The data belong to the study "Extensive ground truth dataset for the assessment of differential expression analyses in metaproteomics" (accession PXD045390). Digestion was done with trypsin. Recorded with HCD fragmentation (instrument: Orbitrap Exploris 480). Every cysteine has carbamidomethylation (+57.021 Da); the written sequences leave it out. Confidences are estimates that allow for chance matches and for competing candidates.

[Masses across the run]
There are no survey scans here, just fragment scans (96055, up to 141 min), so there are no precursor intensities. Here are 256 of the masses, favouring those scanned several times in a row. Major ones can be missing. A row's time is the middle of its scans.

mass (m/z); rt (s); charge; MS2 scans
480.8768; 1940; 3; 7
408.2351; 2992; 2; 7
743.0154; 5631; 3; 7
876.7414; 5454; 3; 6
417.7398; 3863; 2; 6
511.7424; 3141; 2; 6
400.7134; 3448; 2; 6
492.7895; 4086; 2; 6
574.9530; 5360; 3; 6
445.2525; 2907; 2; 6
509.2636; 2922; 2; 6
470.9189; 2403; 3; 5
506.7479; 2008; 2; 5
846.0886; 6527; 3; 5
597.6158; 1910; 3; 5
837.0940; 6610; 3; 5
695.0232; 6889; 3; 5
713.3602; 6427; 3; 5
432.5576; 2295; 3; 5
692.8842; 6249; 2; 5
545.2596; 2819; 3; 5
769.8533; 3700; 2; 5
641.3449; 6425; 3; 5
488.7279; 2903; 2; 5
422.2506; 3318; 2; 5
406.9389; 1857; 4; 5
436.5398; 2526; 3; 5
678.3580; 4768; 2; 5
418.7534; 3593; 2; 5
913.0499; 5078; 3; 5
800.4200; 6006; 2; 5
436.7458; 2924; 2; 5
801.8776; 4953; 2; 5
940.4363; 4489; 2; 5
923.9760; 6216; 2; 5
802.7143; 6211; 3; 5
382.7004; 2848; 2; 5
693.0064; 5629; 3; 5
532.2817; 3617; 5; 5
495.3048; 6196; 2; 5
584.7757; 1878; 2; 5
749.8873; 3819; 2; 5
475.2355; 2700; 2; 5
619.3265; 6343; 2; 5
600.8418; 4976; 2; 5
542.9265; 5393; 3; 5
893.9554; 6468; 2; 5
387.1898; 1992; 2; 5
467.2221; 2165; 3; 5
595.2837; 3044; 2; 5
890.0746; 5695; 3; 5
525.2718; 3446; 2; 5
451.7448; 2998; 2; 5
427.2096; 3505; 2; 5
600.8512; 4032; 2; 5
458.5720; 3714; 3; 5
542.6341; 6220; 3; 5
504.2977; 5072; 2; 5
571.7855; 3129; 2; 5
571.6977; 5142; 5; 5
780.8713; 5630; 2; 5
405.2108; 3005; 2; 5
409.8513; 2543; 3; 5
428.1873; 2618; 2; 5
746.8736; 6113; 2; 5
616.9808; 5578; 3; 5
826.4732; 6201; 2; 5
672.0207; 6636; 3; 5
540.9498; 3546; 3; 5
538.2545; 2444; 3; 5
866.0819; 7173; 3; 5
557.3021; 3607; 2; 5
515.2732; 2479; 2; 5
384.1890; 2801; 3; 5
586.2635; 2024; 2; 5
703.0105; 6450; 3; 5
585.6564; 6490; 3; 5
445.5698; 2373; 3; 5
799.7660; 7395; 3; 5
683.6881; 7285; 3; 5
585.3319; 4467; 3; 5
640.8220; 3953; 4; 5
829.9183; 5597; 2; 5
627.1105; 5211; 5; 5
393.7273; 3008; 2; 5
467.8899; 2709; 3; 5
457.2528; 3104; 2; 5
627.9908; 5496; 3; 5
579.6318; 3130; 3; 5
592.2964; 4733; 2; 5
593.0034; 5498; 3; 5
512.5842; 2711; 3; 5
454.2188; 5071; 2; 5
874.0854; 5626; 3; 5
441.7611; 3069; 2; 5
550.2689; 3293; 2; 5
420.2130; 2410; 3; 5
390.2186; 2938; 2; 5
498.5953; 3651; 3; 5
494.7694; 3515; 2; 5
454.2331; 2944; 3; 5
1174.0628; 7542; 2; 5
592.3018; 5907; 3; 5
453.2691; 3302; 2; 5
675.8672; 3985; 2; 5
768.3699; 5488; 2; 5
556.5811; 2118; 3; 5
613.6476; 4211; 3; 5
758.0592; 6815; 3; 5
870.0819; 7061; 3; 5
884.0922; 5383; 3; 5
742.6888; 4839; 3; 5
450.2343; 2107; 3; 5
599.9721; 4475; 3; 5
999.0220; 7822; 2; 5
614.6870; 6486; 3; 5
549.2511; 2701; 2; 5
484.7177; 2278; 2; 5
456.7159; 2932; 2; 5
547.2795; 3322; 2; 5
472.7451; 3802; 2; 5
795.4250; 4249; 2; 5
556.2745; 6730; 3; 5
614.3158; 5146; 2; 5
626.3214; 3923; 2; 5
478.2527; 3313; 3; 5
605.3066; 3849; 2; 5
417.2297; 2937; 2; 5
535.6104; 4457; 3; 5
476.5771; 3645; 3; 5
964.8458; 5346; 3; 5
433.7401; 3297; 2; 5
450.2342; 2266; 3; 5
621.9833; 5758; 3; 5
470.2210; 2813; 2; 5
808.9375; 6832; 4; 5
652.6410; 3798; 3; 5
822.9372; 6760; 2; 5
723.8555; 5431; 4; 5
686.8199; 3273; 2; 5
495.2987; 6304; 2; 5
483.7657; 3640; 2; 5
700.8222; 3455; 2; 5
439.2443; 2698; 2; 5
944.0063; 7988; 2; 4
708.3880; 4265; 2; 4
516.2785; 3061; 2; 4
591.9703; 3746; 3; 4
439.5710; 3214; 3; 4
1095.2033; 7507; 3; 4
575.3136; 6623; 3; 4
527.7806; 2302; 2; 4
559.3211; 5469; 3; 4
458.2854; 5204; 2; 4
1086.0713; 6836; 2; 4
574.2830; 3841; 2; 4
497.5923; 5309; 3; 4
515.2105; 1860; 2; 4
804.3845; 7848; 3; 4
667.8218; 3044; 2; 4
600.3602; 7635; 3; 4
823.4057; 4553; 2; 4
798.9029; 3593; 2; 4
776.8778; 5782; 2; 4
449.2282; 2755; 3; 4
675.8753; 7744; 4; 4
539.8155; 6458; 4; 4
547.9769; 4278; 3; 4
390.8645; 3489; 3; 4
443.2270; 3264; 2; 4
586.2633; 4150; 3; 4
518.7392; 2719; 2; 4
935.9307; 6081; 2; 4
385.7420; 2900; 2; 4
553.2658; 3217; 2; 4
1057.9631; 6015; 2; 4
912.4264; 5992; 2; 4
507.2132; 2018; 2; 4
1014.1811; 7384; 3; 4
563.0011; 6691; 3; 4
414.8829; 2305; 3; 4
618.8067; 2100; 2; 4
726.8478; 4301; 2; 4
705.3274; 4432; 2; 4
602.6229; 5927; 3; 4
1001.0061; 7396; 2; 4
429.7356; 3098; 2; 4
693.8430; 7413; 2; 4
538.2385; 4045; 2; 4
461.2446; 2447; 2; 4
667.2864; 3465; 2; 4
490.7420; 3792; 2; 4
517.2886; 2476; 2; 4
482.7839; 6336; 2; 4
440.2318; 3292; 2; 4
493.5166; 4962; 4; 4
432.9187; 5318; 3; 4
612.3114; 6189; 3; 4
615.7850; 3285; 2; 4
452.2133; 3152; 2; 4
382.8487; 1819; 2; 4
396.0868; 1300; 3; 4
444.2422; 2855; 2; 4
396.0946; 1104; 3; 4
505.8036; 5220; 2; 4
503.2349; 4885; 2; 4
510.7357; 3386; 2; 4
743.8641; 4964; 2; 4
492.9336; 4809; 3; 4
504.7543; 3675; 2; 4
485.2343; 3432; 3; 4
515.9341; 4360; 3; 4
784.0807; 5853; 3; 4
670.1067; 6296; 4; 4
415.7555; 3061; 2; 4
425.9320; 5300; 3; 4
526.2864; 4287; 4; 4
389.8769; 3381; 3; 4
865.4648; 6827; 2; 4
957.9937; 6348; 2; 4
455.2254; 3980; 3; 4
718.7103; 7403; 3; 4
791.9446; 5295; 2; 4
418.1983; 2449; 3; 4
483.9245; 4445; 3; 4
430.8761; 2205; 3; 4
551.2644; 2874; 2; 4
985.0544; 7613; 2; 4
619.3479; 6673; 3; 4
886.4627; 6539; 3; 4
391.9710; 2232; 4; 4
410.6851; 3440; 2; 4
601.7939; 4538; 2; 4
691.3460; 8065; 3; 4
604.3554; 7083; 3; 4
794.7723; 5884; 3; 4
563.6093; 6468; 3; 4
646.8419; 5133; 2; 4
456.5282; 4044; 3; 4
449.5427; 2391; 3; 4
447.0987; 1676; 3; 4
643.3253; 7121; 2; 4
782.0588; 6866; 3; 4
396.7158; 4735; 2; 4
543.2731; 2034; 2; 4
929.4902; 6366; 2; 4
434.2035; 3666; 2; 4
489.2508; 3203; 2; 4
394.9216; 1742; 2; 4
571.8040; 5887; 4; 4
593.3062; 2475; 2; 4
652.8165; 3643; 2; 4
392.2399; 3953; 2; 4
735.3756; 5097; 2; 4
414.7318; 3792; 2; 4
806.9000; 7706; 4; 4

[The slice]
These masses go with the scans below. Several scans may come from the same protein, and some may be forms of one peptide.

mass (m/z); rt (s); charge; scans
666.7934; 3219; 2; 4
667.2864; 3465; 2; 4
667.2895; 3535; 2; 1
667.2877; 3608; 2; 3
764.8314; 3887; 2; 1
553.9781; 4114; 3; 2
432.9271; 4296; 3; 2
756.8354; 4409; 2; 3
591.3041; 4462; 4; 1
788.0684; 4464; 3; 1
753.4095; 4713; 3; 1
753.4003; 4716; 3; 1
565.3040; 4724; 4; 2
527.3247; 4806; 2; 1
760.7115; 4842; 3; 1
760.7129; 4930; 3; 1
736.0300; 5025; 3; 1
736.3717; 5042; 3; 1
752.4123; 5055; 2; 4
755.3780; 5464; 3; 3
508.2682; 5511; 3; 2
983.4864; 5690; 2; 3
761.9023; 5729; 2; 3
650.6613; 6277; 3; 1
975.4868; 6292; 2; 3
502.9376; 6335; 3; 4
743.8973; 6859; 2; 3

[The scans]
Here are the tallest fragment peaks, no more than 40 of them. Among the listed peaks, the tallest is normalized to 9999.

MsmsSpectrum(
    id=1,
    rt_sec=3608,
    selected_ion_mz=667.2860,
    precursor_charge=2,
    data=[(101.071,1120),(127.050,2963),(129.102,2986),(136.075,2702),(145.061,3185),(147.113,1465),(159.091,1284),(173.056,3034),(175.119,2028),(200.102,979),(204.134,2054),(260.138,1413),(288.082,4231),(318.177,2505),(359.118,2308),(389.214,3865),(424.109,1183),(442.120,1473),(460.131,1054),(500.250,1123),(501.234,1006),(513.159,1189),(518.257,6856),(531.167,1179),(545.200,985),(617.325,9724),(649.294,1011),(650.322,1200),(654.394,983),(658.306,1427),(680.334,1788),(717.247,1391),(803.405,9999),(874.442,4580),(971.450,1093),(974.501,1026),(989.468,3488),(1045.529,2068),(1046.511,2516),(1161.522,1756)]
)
Best match: GDN[Deamidated]GDAWVEANGK [0.99]
From: Chaperone protein DnaK (dnaK, Q1MN11, Rhizobium johnstonii)
Annotation: 803.405 y7, 617.325 y6, 518.257 y5, 874.442 y8, 288.082 b3, 389.214 y4, 989.468 y9, 145.061 a2, 173.056 b2, 129.102 y1-H2O, 318.177 y3, 359.118 N[Deamidated]GDA internal, 204.134 y2, 1161.522 y11, 442.120 b5-H2O, 147.113 y1, 717.247 b7, 159.091 W immonium, 513.159 b6-H2O, 531.167 b6, 500.250 y5-H2O, 971.450 y9-H2O, 460.131 b5, 501.234 y5-NH3

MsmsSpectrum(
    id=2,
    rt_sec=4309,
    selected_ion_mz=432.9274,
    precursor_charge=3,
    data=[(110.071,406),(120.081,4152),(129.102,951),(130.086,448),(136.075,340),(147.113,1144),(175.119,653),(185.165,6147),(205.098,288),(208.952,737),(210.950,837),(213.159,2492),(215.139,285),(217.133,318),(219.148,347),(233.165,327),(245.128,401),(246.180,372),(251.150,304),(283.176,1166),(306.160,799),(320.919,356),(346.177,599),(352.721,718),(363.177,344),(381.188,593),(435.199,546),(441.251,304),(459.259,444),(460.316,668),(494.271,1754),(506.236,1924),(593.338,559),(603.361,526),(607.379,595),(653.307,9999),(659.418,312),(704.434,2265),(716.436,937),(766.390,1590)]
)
Best match: DKHLVPFTIVK [0.99]
From: Chaperone protein DnaK (dnaK, Q1MN11, Rhizobium johnstonii)
Annotation: 120.081 F immonium, 704.434 y6, 494.271 b4, 147.113 y1, 129.102 y1-H2O, 352.721 y6++, 460.316 y4, 346.177 PFT internal, 607.379 y5, 381.188 b3, 593.338 b5, 130.086 y1-NH3, 459.259 PFTI internal, 110.071 H immonium, 246.180 y2, 363.177 b3-H2O

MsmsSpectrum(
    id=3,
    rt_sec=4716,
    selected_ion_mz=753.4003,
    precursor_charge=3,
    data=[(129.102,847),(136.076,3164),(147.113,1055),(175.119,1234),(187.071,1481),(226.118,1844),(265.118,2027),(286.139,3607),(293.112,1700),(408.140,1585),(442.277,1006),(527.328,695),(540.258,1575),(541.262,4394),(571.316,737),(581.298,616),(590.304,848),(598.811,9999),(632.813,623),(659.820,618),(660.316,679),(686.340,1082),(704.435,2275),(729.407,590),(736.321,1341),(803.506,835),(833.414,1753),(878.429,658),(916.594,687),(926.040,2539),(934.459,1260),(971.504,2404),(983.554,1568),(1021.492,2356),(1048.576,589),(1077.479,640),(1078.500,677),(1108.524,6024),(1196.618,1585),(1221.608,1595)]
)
Best match: YEDPTVEKDKHLVPFTIVK [0.90]
From: Chaperone protein DnaK (dnaK, Q1MN11, Rhizobium johnstonii)
Annotation: 136.076 Y immonium, 926.040 y16++, 704.435 y6, 265.118 a2, 293.112 b2, 408.140 b3, 983.554 y17++, 147.113 y1, 129.102 y1-H2O, 803.506 y7, 527.328 y9++, 916.594 y8, 1077.479 b9
Probably co-isolated: GEVISSTFDEPAVR [z=2] - 175.119 y1, 187.071 b2, 286.139 b3, 442.277 y4, 571.316 y5, 833.414 y7, 934.459 y8, 1021.492 y9, 1108.524 y10, 1221.608 y11

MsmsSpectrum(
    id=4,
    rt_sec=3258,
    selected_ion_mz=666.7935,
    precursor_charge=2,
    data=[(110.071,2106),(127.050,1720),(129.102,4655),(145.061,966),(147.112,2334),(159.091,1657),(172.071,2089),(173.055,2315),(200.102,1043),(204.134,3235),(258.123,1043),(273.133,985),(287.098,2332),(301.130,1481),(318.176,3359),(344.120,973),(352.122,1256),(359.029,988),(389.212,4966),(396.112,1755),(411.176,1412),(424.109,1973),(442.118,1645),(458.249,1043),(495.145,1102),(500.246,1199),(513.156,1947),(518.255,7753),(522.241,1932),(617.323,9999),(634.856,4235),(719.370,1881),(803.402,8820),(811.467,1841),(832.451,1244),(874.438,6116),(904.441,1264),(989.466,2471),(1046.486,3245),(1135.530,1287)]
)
Against scan 1, this peptide measures about 0.98 Da lighter. Shared peaks include scan 1's y2, y3, y4, y5, y6, y7, y8 and y9. Moved by the same mass: scan 1's b3 to 287.098.
Best match: GDNGDAWVEANGK [0.99]
From: Chaperone protein DnaK (dnaK, Q1MN11, Rhizobium johnstonii)
Annotation: 617.323 y6, 803.402 y7, 518.255 y5, 874.438 y8, 389.212 y4, 129.102 y1-H2O, 318.176 y3, 1046.486 y10, 204.134 y2, 989.466 y9, 147.112 y1, 287.098 b3, 173.055 b2, 172.071 NG internal, 513.156 b6-NH3, 159.091 W immonium, 442.118 b5-NH3, 500.246 y5-H2O, 258.123 AW internal, 344.120 b4, 145.061 a2

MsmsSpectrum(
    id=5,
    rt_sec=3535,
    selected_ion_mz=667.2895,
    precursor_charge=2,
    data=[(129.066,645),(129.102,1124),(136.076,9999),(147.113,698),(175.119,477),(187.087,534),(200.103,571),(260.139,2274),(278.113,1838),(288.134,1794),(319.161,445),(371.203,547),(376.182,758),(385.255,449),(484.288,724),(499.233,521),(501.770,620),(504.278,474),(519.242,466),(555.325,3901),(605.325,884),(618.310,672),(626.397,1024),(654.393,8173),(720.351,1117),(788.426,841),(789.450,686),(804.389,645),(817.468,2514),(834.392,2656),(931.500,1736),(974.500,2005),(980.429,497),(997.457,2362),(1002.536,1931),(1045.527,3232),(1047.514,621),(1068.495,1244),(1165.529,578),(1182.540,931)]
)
Against scan 4, this peptide measures about 0.99 Da heavier. The peaks in common include that scan's y1. Moved by the same mass: that scan's y3 to 319.161, y5 to 519.242, y6 to 618.310, y7 to 804.389.
Best match: GDNGDAWVEAN[Deamidated]GK [0.80]
From: Chaperone protein DnaK (dnaK, Q1MN11, Rhizobium johnstonii), if the peptide is right
Annotation: 129.102 y1-H2O, 147.113 y1, 618.310 y6, 804.389 y7, 519.242 y5, 319.161 y3

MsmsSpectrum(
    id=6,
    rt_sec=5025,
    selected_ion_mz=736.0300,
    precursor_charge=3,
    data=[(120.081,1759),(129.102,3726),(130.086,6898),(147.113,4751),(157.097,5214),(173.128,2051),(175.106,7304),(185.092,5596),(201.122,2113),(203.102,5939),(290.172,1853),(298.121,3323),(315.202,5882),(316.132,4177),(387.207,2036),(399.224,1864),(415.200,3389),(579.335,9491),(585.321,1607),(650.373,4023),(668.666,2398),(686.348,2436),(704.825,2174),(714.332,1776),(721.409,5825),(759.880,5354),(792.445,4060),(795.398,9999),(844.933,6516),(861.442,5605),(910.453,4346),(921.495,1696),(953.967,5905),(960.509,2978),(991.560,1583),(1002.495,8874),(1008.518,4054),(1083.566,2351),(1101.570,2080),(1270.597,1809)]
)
Best match: TTPSMVAFSDDGERLVGQPAK [0.99]
From: Chaperone protein DnaK (dnaK, Q1MN11, Rhizobium johnstonii)
Annotation: 795.398 y15++, 1002.495 y19++, 175.106 a2, 130.086 y1-NH3, 844.933 y16++, 203.102 b2, 953.967 y18++, 315.202 y3, 185.092 b2-H2O, 759.880 y14++, 157.097 VG internal, 147.113 y1, 910.453 y17++, 316.132 PSM internal, 129.102 y1-H2O, 415.200 PSMV internal, 298.121 PSM-H2O internal, 686.348 y13++, 668.666 y19+++, 201.122 y2-NH3, 120.081 F immonium, 585.321 y11++
Probably co-isolated: ADLSSLKDLGTVSEAAAPAHVR [z=3] - 579.335 y5, 650.373 y6, 721.409 y7, 792.445 y8, 921.495 y9, 1008.518 y10, 1101.570 b11

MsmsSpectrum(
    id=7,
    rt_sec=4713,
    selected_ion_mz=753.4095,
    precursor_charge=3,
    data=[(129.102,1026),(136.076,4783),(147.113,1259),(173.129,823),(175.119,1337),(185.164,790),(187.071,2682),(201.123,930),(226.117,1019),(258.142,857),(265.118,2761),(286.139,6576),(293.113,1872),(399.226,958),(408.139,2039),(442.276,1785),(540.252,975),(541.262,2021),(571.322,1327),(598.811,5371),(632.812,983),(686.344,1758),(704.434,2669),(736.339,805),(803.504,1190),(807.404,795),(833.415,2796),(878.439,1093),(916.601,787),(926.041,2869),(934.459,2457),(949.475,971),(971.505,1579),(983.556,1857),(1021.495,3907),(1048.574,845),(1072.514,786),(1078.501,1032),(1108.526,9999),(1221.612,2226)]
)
Same precursor as scan 3 and at about the same time. Recurring here: that scan's b2, b3, y1, y6, y7, y16++ and y17++.
Best match: YEDPTVEKDKHLVPFTIVK [0.90]
From: Chaperone protein DnaK (dnaK, Q1MN11, Rhizobium johnstonii)
Annotation: 136.076 Y immonium, 926.041 y16++, 265.118 a2, 704.434 y6, 408.139 b3, 293.113 b2, 983.556 y17++, 147.113 y1, 803.504 y7, 129.102 y1-H2O
Probably co-isolated: GEVISSTFDEPAVR [z=2] - 175.119 y1, 187.071 b2, 286.139 b3, 399.226 b4, 442.276 y4, 571.322 y5, 686.344 y6, 833.415 y7, 934.459 y8, 1021.495 y9, 1108.526 y10, 1221.612 y11

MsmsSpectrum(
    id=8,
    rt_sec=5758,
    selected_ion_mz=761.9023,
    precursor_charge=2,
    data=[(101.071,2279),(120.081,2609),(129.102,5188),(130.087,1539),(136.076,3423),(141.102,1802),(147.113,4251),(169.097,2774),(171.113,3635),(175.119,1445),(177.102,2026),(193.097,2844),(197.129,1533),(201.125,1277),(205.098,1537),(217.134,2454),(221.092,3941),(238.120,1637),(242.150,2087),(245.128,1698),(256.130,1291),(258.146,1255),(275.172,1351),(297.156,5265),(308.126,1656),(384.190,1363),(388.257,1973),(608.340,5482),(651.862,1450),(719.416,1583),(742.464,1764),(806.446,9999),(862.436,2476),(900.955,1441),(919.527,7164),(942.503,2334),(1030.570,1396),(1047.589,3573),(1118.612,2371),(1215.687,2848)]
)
Best match: GYSPAQISAM[Oxidation]ILQK [0.99]
From: Chaperone protein DnaK (dnaK, Q1MN11, Rhizobium johnstonii)
Annotation: 806.446 y7, 919.527 y8, 608.340 y11++, 297.156 PAQ internal, 129.102 y1-H2O, 147.113 y1, 221.092 b2, 1047.589 y9, 136.076 Y immonium, 1215.687 y11, 193.097 a2, 169.097 PA internal, 1118.612 y10, 101.071 Q immonium, 242.150 QI internal, 388.257 y3, 141.102 PA-CO internal, 308.126 b3, 238.120 SPA-H2O internal, 719.416 y6, 130.087 y1-NH3, 651.862 y12++, 1030.570 y9-NH3, 384.190 SPAQ internal, 275.172 y2, 256.130 SPA internal, 201.125 IS internal, 258.146 y2-NH3

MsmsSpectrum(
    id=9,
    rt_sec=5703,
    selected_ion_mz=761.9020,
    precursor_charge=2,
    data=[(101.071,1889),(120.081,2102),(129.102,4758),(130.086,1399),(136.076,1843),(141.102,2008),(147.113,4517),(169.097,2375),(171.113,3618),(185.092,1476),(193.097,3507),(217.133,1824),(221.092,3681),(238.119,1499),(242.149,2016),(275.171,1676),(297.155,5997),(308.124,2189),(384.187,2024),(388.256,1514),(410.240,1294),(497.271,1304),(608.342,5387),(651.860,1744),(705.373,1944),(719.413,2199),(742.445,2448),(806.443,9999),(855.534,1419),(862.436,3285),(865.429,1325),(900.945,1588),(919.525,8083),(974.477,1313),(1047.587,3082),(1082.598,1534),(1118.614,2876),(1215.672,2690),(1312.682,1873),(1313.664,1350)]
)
The same precursor as scan 8. The peaks in common include scan 8's y6, y7, y8, y9, y10, y11, y11++ and y12++.
Best match: GYSPAQISAM[Oxidation]ILQK [0.99]
From: Chaperone protein DnaK (dnaK, Q1MN11, Rhizobium johnstonii)
Annotation: 806.443 y7, 919.525 y8, 297.155 PAQ internal, 608.342 y11++, 129.102 y1-H2O, 147.113 y1, 221.092 b2, 193.097 a2, 1047.587 y9, 1118.614 y10, 1215.672 y11, 742.445 y7-CH4SO, 169.097 PA internal, 719.413 y6, 308.124 b3, 384.187 SPAQ internal, 242.149 QI internal, 141.102 PA-CO internal, 101.071 Q immonium, 1312.682 b13-CH4SO, 136.076 Y immonium, 651.860 y12++, 275.171 y2, 388.256 y3, 185.092 SP internal, 855.534 y8-CH4SO, 130.086 y1-NH3, 497.271 PAQIS internal, 410.240 PAQI internal

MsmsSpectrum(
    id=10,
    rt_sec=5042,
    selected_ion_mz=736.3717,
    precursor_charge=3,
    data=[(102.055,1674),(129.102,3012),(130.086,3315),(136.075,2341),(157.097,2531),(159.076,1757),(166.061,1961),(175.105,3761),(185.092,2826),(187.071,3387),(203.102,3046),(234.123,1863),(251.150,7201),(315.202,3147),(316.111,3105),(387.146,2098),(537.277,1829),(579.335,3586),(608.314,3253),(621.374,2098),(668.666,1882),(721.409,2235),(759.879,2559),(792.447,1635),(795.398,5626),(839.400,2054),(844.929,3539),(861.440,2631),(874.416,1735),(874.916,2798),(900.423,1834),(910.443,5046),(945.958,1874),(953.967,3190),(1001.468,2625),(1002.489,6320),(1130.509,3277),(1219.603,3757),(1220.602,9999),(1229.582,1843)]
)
Best match: TTPSMVAFSDDGERLVGQPAK at M+1 [0.90]
From: Chaperone protein DnaK (dnaK, Q1MN11, Rhizobium johnstonii)
Annotation: 1002.489 y19++, 795.398 y15++, 910.443 y17++, 175.105 a2, 844.929 y16++, 130.086 y1-NH3, 953.967 y18++, 315.202 y3, 203.102 b2, 129.102 y1-H2O, 185.092 b2-H2O, 759.879 y14++, 668.666 y19+++, 102.055 E immonium

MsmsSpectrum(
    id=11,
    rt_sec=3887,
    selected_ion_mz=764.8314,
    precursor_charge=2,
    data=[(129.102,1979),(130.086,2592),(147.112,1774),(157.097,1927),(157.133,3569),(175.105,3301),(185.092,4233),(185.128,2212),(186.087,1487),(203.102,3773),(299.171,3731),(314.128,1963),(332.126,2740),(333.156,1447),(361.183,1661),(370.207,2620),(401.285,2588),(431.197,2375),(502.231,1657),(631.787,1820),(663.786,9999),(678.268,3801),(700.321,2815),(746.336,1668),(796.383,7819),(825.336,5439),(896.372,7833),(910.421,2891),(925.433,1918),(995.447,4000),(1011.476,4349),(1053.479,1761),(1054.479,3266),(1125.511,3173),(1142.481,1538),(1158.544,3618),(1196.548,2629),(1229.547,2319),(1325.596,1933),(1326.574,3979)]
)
Best match: TTPSM[Oxidation]VAFSDDGER [0.99]
From: Chaperone protein DnaK (dnaK, Q1MN11, Rhizobium johnstonii)
Annotation: 663.786 y12++, 896.372 y8, 825.336 y7, 185.092 b2-H2O, 995.447 y9, 1326.574 y12, 678.268 y6, 203.102 b2, 175.105 a2, 332.126 PSM[Oxidation] internal, 431.197 PSM[Oxidation]V internal, 631.787 y12-CH4SO++, 361.183 y3, 502.231 PSM[Oxidation]VA internal, 1142.481 y10
Probably co-isolated: AINAFTNPSTNSYK [z=2] - 147.112 y1, 185.128 b2, 299.171 b3, 370.207 b4, 796.383 y7, 910.421 y8, 1011.476 y9, 1158.544 y10

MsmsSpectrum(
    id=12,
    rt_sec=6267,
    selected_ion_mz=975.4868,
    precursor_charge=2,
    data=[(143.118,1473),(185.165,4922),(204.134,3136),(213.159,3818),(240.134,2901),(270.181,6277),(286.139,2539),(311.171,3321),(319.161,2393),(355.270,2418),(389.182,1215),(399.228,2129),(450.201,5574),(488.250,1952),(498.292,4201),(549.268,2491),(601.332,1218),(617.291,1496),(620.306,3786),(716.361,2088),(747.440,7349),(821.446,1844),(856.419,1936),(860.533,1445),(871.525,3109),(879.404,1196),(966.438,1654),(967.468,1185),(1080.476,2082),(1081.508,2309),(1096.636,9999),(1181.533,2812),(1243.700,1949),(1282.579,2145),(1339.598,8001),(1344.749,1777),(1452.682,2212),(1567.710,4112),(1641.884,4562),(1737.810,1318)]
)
Best match: VIGIDLGTTNSCVAVMDGK [0.99]
From: Chaperone protein DnaK (dnaK, Q1MN11, Rhizobium johnstonii)
Annotation: 1339.598 y13, 270.181 b3, 450.201 y4, 185.165 a2, 498.292 b5, 1567.710 y15, 213.159 b2, 620.306 y6, 204.134 y2, 1181.533 y11, 286.139 GID internal, 549.268 y5, 319.161 y3, 1452.682 y14, 1282.579 y12, 1080.476 y10, 966.438 y9, 1737.810 y17, 879.404 y8

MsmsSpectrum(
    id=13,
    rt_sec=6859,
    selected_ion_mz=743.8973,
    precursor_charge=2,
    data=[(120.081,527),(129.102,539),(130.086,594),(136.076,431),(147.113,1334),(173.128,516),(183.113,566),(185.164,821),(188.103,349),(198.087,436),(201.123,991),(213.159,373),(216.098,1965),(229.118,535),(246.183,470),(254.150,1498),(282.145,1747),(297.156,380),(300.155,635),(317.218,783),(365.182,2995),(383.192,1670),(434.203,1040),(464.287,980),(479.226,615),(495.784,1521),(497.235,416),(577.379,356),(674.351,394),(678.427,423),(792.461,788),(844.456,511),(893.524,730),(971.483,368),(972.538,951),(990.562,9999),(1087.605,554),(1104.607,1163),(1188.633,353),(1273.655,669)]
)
Best match: [Gln->pyro-Glu]-QAVTNPTNTLFAVK [0.99]
From: Chaperone protein DnaK (dnaK, Q1MN11, Rhizobium johnstonii)
Annotation: 990.562 y9, 365.182 b4-H2O, 216.098 TN internal, 282.145 b3, 383.192 b4, 495.784 y9++, 254.150 a3, 147.113 y1, 1104.607 y10, 201.123 VT internal, 464.287 y4, 792.461 y7, 317.218 y3, 479.226 b5-H2O, 130.086 y1-NH3, 183.113 VT-H2O internal, 129.102 y1-H2O, 120.081 F immonium, 173.128 VT-CO internal, 246.183 y2, 198.087 TN-H2O internal, 497.235 b5, 674.351 PTNTLF internal, 1188.633 y11-NH3, 188.103 TN-CO internal

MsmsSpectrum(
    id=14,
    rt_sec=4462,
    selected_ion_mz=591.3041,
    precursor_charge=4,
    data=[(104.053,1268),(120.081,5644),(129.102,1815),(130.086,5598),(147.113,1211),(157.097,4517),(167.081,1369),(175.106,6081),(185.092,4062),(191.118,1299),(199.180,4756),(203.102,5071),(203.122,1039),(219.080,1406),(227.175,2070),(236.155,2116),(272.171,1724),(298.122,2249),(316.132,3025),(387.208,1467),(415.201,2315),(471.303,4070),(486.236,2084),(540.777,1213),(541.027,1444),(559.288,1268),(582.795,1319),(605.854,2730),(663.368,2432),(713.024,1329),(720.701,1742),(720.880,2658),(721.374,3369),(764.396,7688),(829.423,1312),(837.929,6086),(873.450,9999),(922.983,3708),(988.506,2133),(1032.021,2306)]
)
Against scan 6, the neutral mass is about 156.12 Da heavier. Shared peaks include that scan's b2. Moved by the same mass, divided by the ion's charge: that scan's y11++ to 663.368 (y12++ here), y13++ to 764.396 (y14++ here), y14++ to 837.929 (y15++ here), y15++ to 873.450 (y16++ here), y16++ to 922.983 (y17++ here).
Best match: TTPSMVAFSDDGERLVGQPAKR [0.99]
From: Chaperone protein DnaK (dnaK, Q1MN11, Rhizobium johnstonii)
Annotation: 873.450 y16++, 764.396 y14++, 837.929 y15++, 175.106 a2, 120.081 F immonium, 203.102 b2, 157.097 VG internal, 471.303 y4, 185.092 b2-H2O, 922.983 y17++, 316.132 PSM internal, 605.854 y11++, 720.880 y13++, 663.368 y12++, 415.201 PSMV internal, 1032.021 y19++, 298.122 PSM-H2O internal, 988.506 y18++, 236.155 y4++, 486.236 PSMVA internal, 129.102 VG-CO internal, 720.701 y20+++, 541.027 y20++++ M+1, 219.080 SM internal, 829.423 y15-NH3++, 104.053 M immonium, 540.777 y20++++

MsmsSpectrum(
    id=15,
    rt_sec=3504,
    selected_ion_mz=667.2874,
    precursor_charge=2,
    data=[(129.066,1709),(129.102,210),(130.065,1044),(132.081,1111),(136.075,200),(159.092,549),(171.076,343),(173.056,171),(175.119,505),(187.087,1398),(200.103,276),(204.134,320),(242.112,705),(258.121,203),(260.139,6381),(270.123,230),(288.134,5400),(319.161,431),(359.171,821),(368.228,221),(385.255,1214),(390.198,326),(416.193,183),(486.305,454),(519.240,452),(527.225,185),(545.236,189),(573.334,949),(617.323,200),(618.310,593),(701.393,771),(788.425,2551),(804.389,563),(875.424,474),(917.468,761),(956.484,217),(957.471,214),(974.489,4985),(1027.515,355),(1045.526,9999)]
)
Against scan 4, the neutral mass is about 0.99 Da heavier. The peaks in common include scan 4's b2 and y2. Shifted by that mass: scan 4's y3 to 319.161, y4 to 390.198, y5 to 519.240, y6 to 618.310, y7 to 804.389.
Best match: GDNGDAWVEAN[Deamidated]GK [0.90]
From: Chaperone protein DnaK (dnaK, Q1MN11, Rhizobium johnstonii)
Annotation: 618.310 y6, 804.389 y7, 159.092 W immonium, 875.424 y8, 519.240 y5, 319.161 y3, 390.198 y4, 204.134 y2, 129.102 y1-H2O, 173.056 b2

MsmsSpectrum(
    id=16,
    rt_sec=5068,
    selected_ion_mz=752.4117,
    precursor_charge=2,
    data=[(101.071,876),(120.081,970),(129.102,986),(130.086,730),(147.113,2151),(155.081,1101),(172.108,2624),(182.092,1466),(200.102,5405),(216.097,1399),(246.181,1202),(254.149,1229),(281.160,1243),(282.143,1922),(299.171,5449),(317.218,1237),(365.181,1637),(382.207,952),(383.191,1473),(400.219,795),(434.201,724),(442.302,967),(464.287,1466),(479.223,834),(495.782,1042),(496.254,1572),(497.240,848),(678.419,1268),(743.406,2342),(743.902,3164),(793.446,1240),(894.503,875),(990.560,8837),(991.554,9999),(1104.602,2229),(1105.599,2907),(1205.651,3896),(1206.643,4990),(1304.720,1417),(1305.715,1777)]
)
Relative to scan 13, this peptide measures about 17.03 Da heavier. The peaks in common include scan 13's y1, y2, y3, y4, y9, y9++ and y10. Shifted by that mass: scan 13's b3 to 299.171, b4 to 400.219.
Best match: QAVTNPTNTLFAVK [0.99]
From: Chaperone protein DnaK (dnaK, Q1MN11, Rhizobium johnstonii)
Annotation: 990.560 y9, 299.171 b3, 200.102 b2, 1205.651 y11, 743.902 parent-NH3++, 1105.599 y10 M+1, 172.108 a2, 743.406 parent-H2O++, 1104.602 y10, 147.113 y1, 282.143 b3-NH3, 1305.715 y12 M+1, 496.254 b5-H2O, 383.191 b4-NH3, 182.092 b2-H2O, 464.287 y4, 1304.720 y12, 216.097 TN internal, 678.419 y6, 281.160 b3-H2O, 317.218 y3, 246.181 y2, 495.782 y9++, 129.102 y1-H2O, 120.081 F immonium, 382.207 b4-H2O, 101.071 a1, 497.240 b5-NH3, 400.219 b4, 130.086 y1-NH3

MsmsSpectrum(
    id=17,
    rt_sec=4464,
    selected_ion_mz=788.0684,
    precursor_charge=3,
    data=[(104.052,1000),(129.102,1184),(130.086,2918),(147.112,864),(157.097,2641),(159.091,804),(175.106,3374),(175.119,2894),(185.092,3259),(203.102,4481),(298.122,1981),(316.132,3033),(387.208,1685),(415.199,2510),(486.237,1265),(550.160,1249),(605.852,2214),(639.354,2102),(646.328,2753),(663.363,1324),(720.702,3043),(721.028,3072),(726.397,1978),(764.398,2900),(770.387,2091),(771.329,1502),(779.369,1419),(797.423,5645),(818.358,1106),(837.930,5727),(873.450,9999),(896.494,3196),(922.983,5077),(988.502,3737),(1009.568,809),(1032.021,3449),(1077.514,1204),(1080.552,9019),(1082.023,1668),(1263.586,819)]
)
Same neutral mass as scan 14, at another charge and at about the same time. Recurring here: scan 14's y12++, y14++, y15++, y16++, y17++, y18++, y19++ and y20+++.
Best match: TTPSMVAFSDDGERLVGQPAKR [0.90]
From: Chaperone protein DnaK (dnaK, Q1MN11, Rhizobium johnstonii)
Annotation: 873.450 y16++, 1080.552 y20++, 837.930 y15++, 922.983 y17++, 203.102 b2, 988.502 y18++, 1032.021 y19++, 175.106 a2, 185.092 b2-H2O, 720.702 y20+++, 316.132 PSM internal, 764.398 y14++, 175.119 y1, 157.097 VG internal, 415.199 PSMV internal, 605.852 y11++, 639.354 y6-NH3, 298.122 PSM-H2O internal, 663.363 y12++, 486.237 PSMVA internal, 129.102 VG-CO internal, 104.052 M immonium

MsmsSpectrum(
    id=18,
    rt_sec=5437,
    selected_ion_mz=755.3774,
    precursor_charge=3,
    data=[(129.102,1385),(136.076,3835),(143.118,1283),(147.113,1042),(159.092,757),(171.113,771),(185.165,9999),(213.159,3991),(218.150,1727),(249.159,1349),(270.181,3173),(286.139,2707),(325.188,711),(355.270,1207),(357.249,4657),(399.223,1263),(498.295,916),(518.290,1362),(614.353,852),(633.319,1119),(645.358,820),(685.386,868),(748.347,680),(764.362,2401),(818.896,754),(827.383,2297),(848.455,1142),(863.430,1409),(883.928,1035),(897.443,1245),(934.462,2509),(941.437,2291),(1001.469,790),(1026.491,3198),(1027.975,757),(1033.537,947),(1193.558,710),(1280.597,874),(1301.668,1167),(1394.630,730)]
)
Relative to scan 12, the neutral mass is about 314.15 Da heavier. Recurring here: scan 12's b2, b3 and b5. Moved by the same mass: that scan's y2 to 518.290 (y5 here), y3 to 633.319 (y6 here), y4 to 764.362 (y7 here), y5 to 863.430 (y8 here), y6 to 934.462 (y9 here).
Best match: VIGIDLGTTNSCVAVMDGKDAK [0.99]
From: Chaperone protein DnaK (dnaK, Q1MN11, Rhizobium johnstonii)
Annotation: 185.165 a2, 213.159 b2, 1026.491 y20++, 270.181 b3, 286.139 GID internal, 934.462 y9, 764.362 y7, 827.383 y16++, 941.437 y18++, 218.150 y2, 863.430 y8, 129.102 y1-H2O, 518.290 y5, 143.118 IG-CO internal, 399.223 IGID internal, 633.319 y6, 147.113 y1, 883.928 y17++, 1033.537 y10, 498.295 b5, 1280.597 y12, 171.113 IG internal, 1394.630 y13, 1193.558 y11, 748.347 y14++

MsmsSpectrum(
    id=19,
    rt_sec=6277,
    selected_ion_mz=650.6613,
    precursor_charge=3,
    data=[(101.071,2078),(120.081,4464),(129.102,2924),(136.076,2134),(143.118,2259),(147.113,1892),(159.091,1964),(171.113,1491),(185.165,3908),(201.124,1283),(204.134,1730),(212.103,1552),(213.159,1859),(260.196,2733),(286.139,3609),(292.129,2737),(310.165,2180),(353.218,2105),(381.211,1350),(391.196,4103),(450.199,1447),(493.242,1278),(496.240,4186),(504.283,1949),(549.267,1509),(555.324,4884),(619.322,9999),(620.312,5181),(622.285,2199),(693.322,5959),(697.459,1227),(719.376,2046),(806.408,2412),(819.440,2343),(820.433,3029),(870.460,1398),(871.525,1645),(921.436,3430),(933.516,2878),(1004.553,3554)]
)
The same neutral mass as scan 12, at another charge and at about the same time. Shared peaks include that scan's b2, y2, y4, y5 and y6.
Best match: VIGIDLGTTNSCVAVMDGK [0.90]
From: Chaperone protein DnaK (dnaK, Q1MN11, Rhizobium johnstonii)
Annotation: 620.312 y6, 185.165 a2, 129.102 y1-H2O, 719.376 y7, 147.113 y1, 213.159 b2, 204.134 y2, 549.267 y5, 450.199 y4
Probably co-isolated: NNIHIIDLAQTVPM[Oxidation]LSR [z=3] - 619.322 y5, 819.440 y7, 820.433 b7, 933.516 b8, 1004.553 b9

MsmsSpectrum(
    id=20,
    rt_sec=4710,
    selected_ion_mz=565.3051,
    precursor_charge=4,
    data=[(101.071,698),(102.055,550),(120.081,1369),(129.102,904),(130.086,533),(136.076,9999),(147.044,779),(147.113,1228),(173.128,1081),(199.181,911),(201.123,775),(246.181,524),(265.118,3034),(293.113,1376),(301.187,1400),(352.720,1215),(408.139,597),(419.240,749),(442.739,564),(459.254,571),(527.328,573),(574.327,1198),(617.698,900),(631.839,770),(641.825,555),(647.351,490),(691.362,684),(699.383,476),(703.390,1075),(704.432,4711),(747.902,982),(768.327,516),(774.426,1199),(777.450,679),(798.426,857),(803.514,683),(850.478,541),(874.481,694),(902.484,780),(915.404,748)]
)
Same neutral mass as scan 3, in a different charge state and at about the same time. Recurring here: scan 3's b2, b3, y1, y6 and y9++.
Best match: YEDPTVEKDKHLVPFTIVK [0.90]
From: Chaperone protein DnaK (dnaK, Q1MN11, Rhizobium johnstonii)
Annotation: 136.076 Y immonium, 704.432 y6, 265.118 a2, 293.113 b2, 120.081 F immonium, 147.113 y1, 352.720 y6++, 173.128 TV-CO internal, 129.102 y1-H2O, 617.698 y16+++, 201.123 TV internal, 777.450 y13++, 408.139 b3, 527.328 y9++, 102.055 E immonium, 130.086 y1-NH3, 246.181 y2
Probably co-isolated: LLQAGAGVPFR [z=2] - 419.240 y3, 703.390 y7, 774.426 y8, 902.484 y9

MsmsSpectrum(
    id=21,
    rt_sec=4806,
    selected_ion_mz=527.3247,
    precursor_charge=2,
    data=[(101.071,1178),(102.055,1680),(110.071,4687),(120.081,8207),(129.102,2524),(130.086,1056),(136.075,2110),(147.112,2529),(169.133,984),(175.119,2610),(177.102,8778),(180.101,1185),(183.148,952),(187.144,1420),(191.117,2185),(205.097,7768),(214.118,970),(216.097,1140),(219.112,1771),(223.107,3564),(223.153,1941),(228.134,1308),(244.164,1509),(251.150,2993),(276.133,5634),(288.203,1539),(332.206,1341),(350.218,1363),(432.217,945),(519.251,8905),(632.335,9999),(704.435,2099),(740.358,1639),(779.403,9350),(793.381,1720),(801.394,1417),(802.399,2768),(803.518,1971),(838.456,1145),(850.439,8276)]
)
Compared with scan 2, this peptide measures about 243.13 Da lighter. The peaks in common include that scan's y1 and y6. Moved by the same mass: that scan's b4 to 251.150 (b2 here), b5 to 350.218 (b3 here).
Best match: HLVPFTIVK [0.90]
From: Chaperone protein DnaK (dnaK, Q1MN11, Rhizobium johnstonii)
Annotation: 120.081 F immonium, 110.071 H immonium, 251.150 b2, 147.112 y1, 129.102 y1-H2O, 704.435 y6, 223.153 a2, 350.218 b3, 332.206 b3-H2O, 130.086 y1-NH3
Probably co-isolated: GFAFLSQER [z=2] - 175.119 y1, 205.097 b2, 276.133 b3, 432.217 y3, 519.251 y4, 632.335 y5, 779.403 y6, 850.439 y7

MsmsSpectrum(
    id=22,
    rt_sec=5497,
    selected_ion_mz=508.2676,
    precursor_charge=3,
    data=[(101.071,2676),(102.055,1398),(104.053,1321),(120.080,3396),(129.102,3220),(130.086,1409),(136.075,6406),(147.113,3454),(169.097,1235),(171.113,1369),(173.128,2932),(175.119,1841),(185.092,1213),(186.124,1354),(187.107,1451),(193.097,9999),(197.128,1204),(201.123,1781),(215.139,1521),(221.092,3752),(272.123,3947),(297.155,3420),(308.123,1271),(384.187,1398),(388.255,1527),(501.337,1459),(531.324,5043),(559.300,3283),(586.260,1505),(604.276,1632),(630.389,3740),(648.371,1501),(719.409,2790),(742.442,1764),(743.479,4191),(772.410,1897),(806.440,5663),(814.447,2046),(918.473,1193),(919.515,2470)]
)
Same neutral mass as scan 9, at another charge, but 3 min earlier. Shared peaks include that scan's b2, b3, y1, y3, y6, y7 and y8.
Best match: GYSPAQISAM[Oxidation]ILQK [0.99]
From: Chaperone protein DnaK (dnaK, Q1MN11, Rhizobium johnstonii)
Annotation: 193.097 a2, 136.075 Y immonium, 806.440 y7, 221.092 b2, 147.113 y1, 297.155 PAQ internal, 129.102 y1-H2O, 173.128 IS-CO internal, 719.409 y6, 101.071 Q immonium, 919.515 y8, 201.123 IS internal, 742.442 y7-CH4SO, 604.276 b6, 388.255 y3, 586.260 b6-H2O, 648.371 y5, 501.337 y4, 130.086 y1-NH3, 384.187 SPAQ internal, 104.053 M immonium, 308.123 b3, 169.097 PA internal, 185.092 SP internal

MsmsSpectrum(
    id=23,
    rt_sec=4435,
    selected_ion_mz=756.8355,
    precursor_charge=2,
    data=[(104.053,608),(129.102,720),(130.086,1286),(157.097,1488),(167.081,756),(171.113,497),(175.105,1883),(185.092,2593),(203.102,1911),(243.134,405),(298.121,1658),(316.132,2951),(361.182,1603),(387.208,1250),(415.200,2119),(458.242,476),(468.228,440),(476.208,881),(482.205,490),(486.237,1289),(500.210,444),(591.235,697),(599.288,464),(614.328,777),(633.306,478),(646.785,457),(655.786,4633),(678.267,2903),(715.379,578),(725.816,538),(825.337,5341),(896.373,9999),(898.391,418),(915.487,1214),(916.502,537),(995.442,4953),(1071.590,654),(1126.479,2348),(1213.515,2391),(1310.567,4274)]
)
Against scan 11, this peptide measures about 15.99 Da lighter. Recurring here: that scan's b2, y3, y6, y7, y8 and y9. Shifted by that mass, divided by the ion's charge: that scan's y10 to 1126.479, y12 to 1310.567, y12++ to 655.786.
Best match: TTPSMVAFSDDGER [0.99]
From: Chaperone protein DnaK (dnaK, Q1MN11, Rhizobium johnstonii)
Annotation: 896.373 y8, 825.337 y7, 995.442 y9, 655.786 y12++, 1310.567 y12, 316.132 PSM internal, 678.267 y6, 185.092 b2-H2O, 1213.515 y11, 1126.479 y10, 415.200 PSMV internal, 203.102 b2, 175.105 a2, 298.121 PSM-H2O internal, 361.182 y3, 486.237 PSMVA internal, 476.208 y4, 591.235 y5, 104.053 M immonium, 171.113 VA internal, 633.306 PSMVAF internal, 599.288 b6-H2O, 646.785 y12-H2O++

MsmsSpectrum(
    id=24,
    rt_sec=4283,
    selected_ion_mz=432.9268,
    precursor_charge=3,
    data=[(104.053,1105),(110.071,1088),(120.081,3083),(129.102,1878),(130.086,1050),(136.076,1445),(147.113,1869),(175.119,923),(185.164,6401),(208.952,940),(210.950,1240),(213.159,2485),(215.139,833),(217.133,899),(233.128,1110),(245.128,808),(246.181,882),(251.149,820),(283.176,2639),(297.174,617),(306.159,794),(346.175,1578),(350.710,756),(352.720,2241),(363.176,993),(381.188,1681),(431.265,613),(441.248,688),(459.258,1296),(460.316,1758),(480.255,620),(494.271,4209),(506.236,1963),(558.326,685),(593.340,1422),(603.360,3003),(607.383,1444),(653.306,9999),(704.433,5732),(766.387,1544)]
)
The same precursor as scan 2 and at about the same time. Recurring here: scan 2's b4, b5, y1, y2, y4, y5, y6 and y6++.
Best match: DKHLVPFTIVK [0.99]
From: Chaperone protein DnaK (dnaK, Q1MN11, Rhizobium johnstonii)
Annotation: 704.433 y6, 494.271 b4, 120.081 F immonium, 352.720 y6++, 129.102 y1-H2O, 147.113 y1, 460.316 y4, 381.188 b3, 346.175 PFT internal, 607.383 y5, 593.340 b5, 459.258 PFTI internal, 110.071 H immonium, 130.086 y1-NH3, 363.176 b3-H2O, 246.181 y2, 558.326 PFTIV internal, 297.174 b5++

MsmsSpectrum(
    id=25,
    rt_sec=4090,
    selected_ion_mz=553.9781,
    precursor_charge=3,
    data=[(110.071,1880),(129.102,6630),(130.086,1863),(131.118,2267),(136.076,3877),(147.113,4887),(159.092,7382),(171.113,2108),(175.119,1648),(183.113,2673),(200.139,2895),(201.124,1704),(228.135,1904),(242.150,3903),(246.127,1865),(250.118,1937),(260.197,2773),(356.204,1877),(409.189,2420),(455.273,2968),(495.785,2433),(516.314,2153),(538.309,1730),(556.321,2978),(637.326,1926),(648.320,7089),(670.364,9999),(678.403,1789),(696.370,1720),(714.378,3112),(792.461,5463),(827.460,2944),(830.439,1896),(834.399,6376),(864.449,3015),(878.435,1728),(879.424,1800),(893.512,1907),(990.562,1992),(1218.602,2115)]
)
Against scan 16, the neutral mass is about 156.10 Da heavier. Shared peaks include scan 16's y1, y9 and y9++. Moved by the same mass: that scan's b2 to 356.204 (b3 here), b3 to 455.273 (b4 here), b4 to 556.321 (b5 here).
Best match: RQAVTNPTNTLFAVK [0.99]
From: Chaperone protein DnaK (dnaK, Q1MN11, Rhizobium johnstonii)
Annotation: 670.364 b6, 129.102 y1-H2O, 792.461 y7, 147.113 y1, 556.321 b5, 455.273 b4, 495.785 y9++, 990.562 y9, 893.512 y8, 356.204 b3, 130.086 y1-NH3, 538.309 b5-H2O
Probably co-isolated: LNSKPSSIWGDTDLK [z=3] - 228.135 b2, 260.197 y2, 648.320 y6, 714.378 b7, 827.460 b8, 834.399 y7, 1218.602 y11

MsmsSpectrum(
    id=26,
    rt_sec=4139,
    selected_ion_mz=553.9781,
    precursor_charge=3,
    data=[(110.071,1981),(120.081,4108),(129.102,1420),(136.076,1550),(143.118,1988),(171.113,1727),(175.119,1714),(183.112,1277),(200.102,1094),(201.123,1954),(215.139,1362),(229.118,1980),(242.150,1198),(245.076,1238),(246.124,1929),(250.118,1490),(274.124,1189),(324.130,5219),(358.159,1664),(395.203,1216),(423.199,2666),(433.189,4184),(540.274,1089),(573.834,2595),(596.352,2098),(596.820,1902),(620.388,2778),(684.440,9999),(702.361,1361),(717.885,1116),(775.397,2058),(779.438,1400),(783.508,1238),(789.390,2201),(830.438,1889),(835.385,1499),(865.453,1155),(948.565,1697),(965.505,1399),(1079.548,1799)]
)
Against scan 16, the neutral mass is about 156.10 Da heavier. Shared peaks include scan 16's b2. Moved by the same mass, divided by the ion's charge: scan 16's y4 to 620.388 (y5 here), y9++ to 573.834 (y10++ here).
Best match: QAVTNPTNTLFAVKR [0.90]
From: Chaperone protein DnaK (dnaK, Q1MN11, Rhizobium johnstonii)
Annotation: 120.081 F immonium, 620.388 y5, 573.834 y10++, 175.119 y1, 948.565 y8, 200.102 b2
Probably co-isolated: LDEILNGEAQGFTKK [z=3] - 229.118 b2, 358.159 b3, 779.438 y7, 965.505 y9, 1079.548 y10

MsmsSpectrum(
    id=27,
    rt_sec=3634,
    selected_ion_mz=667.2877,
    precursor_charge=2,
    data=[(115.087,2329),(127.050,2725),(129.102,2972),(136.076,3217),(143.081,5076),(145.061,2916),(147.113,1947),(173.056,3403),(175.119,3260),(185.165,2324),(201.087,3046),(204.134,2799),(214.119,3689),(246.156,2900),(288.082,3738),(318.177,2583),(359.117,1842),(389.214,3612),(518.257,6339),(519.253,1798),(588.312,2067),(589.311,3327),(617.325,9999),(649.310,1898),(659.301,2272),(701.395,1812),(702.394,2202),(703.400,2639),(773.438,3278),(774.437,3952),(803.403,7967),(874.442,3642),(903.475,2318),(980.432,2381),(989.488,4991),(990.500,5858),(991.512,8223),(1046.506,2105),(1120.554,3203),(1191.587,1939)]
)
The same precursor as scan 1 and at about the same time. Recurring here: scan 1's y1, y2, y3, y4, y5, y6, y7 and y8.
Best match: GDN[Deamidated]GDAWVEANGK [0.99]
From: Chaperone protein DnaK (dnaK, Q1MN11, Rhizobium johnstonii)
Annotation: 617.325 y6, 803.403 y7, 518.257 y5, 288.082 b3, 874.442 y8, 389.214 y4, 173.056 b2, 201.087 EA internal, 129.102 y1-H2O, 145.061 a2, 204.134 y2, 318.177 y3, 147.113 y1, 359.117 N[Deamidated]GDA internal

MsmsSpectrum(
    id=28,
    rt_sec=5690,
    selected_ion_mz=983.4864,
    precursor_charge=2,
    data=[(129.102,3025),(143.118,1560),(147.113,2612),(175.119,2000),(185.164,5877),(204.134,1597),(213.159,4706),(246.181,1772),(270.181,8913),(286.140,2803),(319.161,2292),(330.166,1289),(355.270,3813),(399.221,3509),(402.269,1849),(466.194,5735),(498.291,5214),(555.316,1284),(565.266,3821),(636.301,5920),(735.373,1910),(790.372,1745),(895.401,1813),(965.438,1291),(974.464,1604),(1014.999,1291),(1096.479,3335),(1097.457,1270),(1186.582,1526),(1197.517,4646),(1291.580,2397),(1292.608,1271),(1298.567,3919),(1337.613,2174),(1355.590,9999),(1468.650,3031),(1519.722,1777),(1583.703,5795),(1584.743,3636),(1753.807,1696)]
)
Relative to scan 19, this peptide measures about 16.00 Da heavier. Shared peaks include scan 19's b2, y1 and y2. Moved by the same mass: scan 19's y4 to 466.194, y5 to 565.266, y6 to 636.301, y7 to 735.373.
Best match: VIGIDLGTTNSCVAVM[Oxidation]DGK [0.99]
From: Chaperone protein DnaK (dnaK, Q1MN11, Rhizobium johnstonii)
Annotation: 1355.590 y13, 270.181 b3, 636.301 y6, 185.164 a2, 1583.703 y15, 466.194 y4, 498.291 b5, 213.159 b2, 1197.517 y11, 1298.567 y12, 565.266 y5, 399.221 IGID internal, 1096.479 y10, 129.102 y1-H2O, 286.140 GID internal, 147.113 y1, 319.161 y3, 735.373 y7, 895.401 y8, 1753.807 y17, 204.134 y2

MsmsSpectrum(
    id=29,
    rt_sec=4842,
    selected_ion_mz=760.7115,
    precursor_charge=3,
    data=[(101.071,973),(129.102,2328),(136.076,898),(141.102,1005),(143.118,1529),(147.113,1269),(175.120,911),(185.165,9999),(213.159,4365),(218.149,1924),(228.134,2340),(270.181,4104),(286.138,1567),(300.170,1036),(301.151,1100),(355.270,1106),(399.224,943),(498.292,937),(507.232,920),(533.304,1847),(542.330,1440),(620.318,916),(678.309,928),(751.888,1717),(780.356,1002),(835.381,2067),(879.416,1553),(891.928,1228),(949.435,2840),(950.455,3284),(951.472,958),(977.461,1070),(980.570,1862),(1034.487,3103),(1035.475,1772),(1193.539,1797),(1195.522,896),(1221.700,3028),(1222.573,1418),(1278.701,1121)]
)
Compared with scan 18, this peptide measures about 16.00 Da heavier. Recurring here: that scan's b2, b3, b5, y1 and y2. Moved by the same mass, divided by the ion's charge: scan 18's y7 to 780.356, y8 to 879.416, y9 to 950.455, y16++ to 835.381, y17++ to 891.928.
Best match: VIGIDLGTTNSCVAVM[Oxidation]DGKDAK [0.90]
From: Chaperone protein DnaK (dnaK, Q1MN11, Rhizobium johnstonii)
Annotation: 185.165 a2, 213.159 b2, 270.181 b3, 950.455 y9, 1034.487 y20++, 949.435 y18++, 129.102 y1-H2O, 835.381 y16++, 218.149 y2, 286.138 GID internal, 879.416 y8, 147.113 y1, 891.928 y17++, 301.151 DGK internal, 780.356 y7, 399.224 IGID internal, 498.292 b5

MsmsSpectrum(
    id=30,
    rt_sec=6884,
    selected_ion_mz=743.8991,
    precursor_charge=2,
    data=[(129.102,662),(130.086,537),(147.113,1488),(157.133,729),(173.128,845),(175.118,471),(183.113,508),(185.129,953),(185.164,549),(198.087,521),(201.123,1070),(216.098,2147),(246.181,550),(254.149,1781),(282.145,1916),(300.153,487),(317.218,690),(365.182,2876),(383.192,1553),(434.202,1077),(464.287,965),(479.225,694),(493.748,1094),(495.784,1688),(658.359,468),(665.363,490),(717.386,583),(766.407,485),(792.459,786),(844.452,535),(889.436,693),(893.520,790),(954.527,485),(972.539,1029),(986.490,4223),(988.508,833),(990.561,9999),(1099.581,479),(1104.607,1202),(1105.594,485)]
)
Same precursor as scan 13 and at about the same time. Recurring here: that scan's y1, y2, y3, y4, y7, y9, y9++ and y10.
Best match: [Gln->pyro-Glu]-QAVTNPTNTLFAVK [0.99]
From: Chaperone protein DnaK (dnaK, Q1MN11, Rhizobium johnstonii)
Annotation: 990.561 y9, 365.182 b4-H2O, 216.098 TN internal, 282.145 b3, 254.149 a3, 495.784 y9++, 383.192 b4, 147.113 y1, 1104.607 y10, 201.123 VT internal, 464.287 y4, 173.128 VT-CO internal, 792.459 y7, 479.225 b5-H2O, 317.218 y3, 129.102 y1-H2O, 246.181 y2, 130.086 y1-NH3, 198.087 TN-H2O internal, 183.113 VT-H2O internal

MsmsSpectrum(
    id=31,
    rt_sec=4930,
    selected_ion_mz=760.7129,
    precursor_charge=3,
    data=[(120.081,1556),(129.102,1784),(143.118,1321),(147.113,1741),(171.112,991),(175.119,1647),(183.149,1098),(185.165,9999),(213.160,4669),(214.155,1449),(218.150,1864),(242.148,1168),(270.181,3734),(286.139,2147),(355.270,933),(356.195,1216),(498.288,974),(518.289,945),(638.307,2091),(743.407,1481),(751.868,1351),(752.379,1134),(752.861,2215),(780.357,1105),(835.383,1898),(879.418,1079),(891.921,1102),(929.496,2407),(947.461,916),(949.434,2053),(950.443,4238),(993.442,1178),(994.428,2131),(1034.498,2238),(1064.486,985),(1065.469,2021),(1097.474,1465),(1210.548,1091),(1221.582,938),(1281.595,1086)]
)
Same precursor as scan 29. Shared peaks include that scan's y2, y7, y8, y9, y16++, y17++, y18++ and y20++.
Best match: VIGIDLGTTNSCVAVM[Oxidation]DGKDAK [0.99]
From: Chaperone protein DnaK (dnaK, Q1MN11, Rhizobium johnstonii)
Annotation: 185.165 a2, 213.160 b2, 950.443 y9, 270.181 b3, 1034.498 y20++, 286.139 GID internal, 949.434 y18++, 835.383 y16++, 218.150 y2, 129.102 y1-H2O, 147.113 y1, 143.118 IG-CO internal, 780.357 y7, 891.921 y17++, 879.418 y8, 171.112 IG internal, 498.288 b5, 518.289 y5

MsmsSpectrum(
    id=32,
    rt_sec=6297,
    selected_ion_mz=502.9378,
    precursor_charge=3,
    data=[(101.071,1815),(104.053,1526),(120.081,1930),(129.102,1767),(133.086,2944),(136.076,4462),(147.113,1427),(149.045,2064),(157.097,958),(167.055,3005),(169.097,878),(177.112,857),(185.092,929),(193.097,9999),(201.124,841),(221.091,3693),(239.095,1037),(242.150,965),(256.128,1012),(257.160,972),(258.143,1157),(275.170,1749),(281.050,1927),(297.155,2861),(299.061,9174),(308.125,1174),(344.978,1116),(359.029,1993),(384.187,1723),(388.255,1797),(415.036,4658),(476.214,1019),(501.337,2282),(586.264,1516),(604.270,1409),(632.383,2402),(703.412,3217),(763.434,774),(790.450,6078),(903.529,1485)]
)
Compared with scan 22, this peptide measures about 15.99 Da lighter. The peaks in common include scan 22's b2, b3, b6, y1, y3 and y4. Moved by the same mass: scan 22's y5 to 632.383, y6 to 703.412, y7 to 790.450, y8 to 903.529.
Best match: GYSPAQISAMILQK [0.99]
From: Chaperone protein DnaK (dnaK, Q1MN11, Rhizobium johnstonii)
Annotation: 193.097 a2, 790.450 y7, 136.076 Y immonium, 221.091 b2, 703.412 y6, 297.155 PAQ internal, 632.383 y5, 501.337 y4, 101.071 Q immonium, 388.255 y3, 129.102 y1-H2O, 275.170 y2, 384.187 SPAQ internal, 104.053 M immonium, 586.264 b6-H2O, 903.529 y8, 147.113 y1, 604.270 b6, 308.125 b3, 258.143 y2-NH3, 476.214 b5, 256.128 SPA internal, 257.160 y2-H2O, 242.150 QI internal, 157.097 SP-CO internal, 185.092 SP internal, 169.097 PA internal, 201.124 IS internal

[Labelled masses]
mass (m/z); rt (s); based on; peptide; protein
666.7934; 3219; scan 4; GDNGDAWVEANGK; dnaK
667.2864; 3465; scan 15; GDNGDAWVEAN[Deamidated]GK; dnaK
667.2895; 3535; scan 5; GDNGDAWVEAN[Deamidated]GK (uncertain); dnaK, if the peptide is right
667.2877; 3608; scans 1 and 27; GDN[Deamidated]GDAWVEANGK; dnaK
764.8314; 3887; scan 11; TTPSM[Oxidation]VAFSDDGER; dnaK
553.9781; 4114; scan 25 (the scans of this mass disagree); RQAVTNPTNTLFAVK; dnaK
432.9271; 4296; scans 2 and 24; DKHLVPFTIVK; dnaK
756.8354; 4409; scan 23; TTPSMVAFSDDGER; dnaK
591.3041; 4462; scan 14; TTPSMVAFSDDGERLVGQPAKR; dnaK
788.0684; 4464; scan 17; TTPSMVAFSDDGERLVGQPAKR; dnaK
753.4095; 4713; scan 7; YEDPTVEKDKHLVPFTIVK; dnaK
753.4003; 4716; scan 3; YEDPTVEKDKHLVPFTIVK; dnaK
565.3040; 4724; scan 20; YEDPTVEKDKHLVPFTIVK; dnaK
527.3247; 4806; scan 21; HLVPFTIVK; dnaK
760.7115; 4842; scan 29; VIGIDLGTTNSCVAVM[Oxidation]DGKDAK; dnaK
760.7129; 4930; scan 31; VIGIDLGTTNSCVAVM[Oxidation]DGKDAK; dnaK
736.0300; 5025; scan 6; TTPSMVAFSDDGERLVGQPAK; dnaK
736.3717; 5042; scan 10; TTPSMVAFSDDGERLVGQPAK at M+1; dnaK
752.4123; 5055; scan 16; QAVTNPTNTLFAVK; dnaK
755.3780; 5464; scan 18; VIGIDLGTTNSCVAVMDGKDAK; dnaK
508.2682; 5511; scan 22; GYSPAQISAM[Oxidation]ILQK; dnaK
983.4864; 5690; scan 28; VIGIDLGTTNSCVAVM[Oxidation]DGK; dnaK
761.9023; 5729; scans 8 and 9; GYSPAQISAM[Oxidation]ILQK; dnaK
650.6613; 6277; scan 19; VIGIDLGTTNSCVAVMDGK; dnaK
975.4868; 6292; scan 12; VIGIDLGTTNSCVAVMDGK; dnaK
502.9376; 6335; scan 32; GYSPAQISAMILQK; dnaK
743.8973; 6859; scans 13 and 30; [Gln->pyro-Glu]-QAVTNPTNTLFAVK; dnaK

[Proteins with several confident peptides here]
- Scans 1, 2, 3, 4, 6, 7, 8, 9, 10, 11, 12, 13, 14, 15, 16, 17, 18, 19, 20, 21, 22, 23, 24, 25, 26, 27, 28, 29, 30, 31 and 32: 13 peptides of Chaperone protein DnaK (dnaK, Q1MN11, Rhizobium johnstonii). These scans cover residues 4-25, 35-71 and 77-122 of its 638 residues. Scan 5 may belong here too.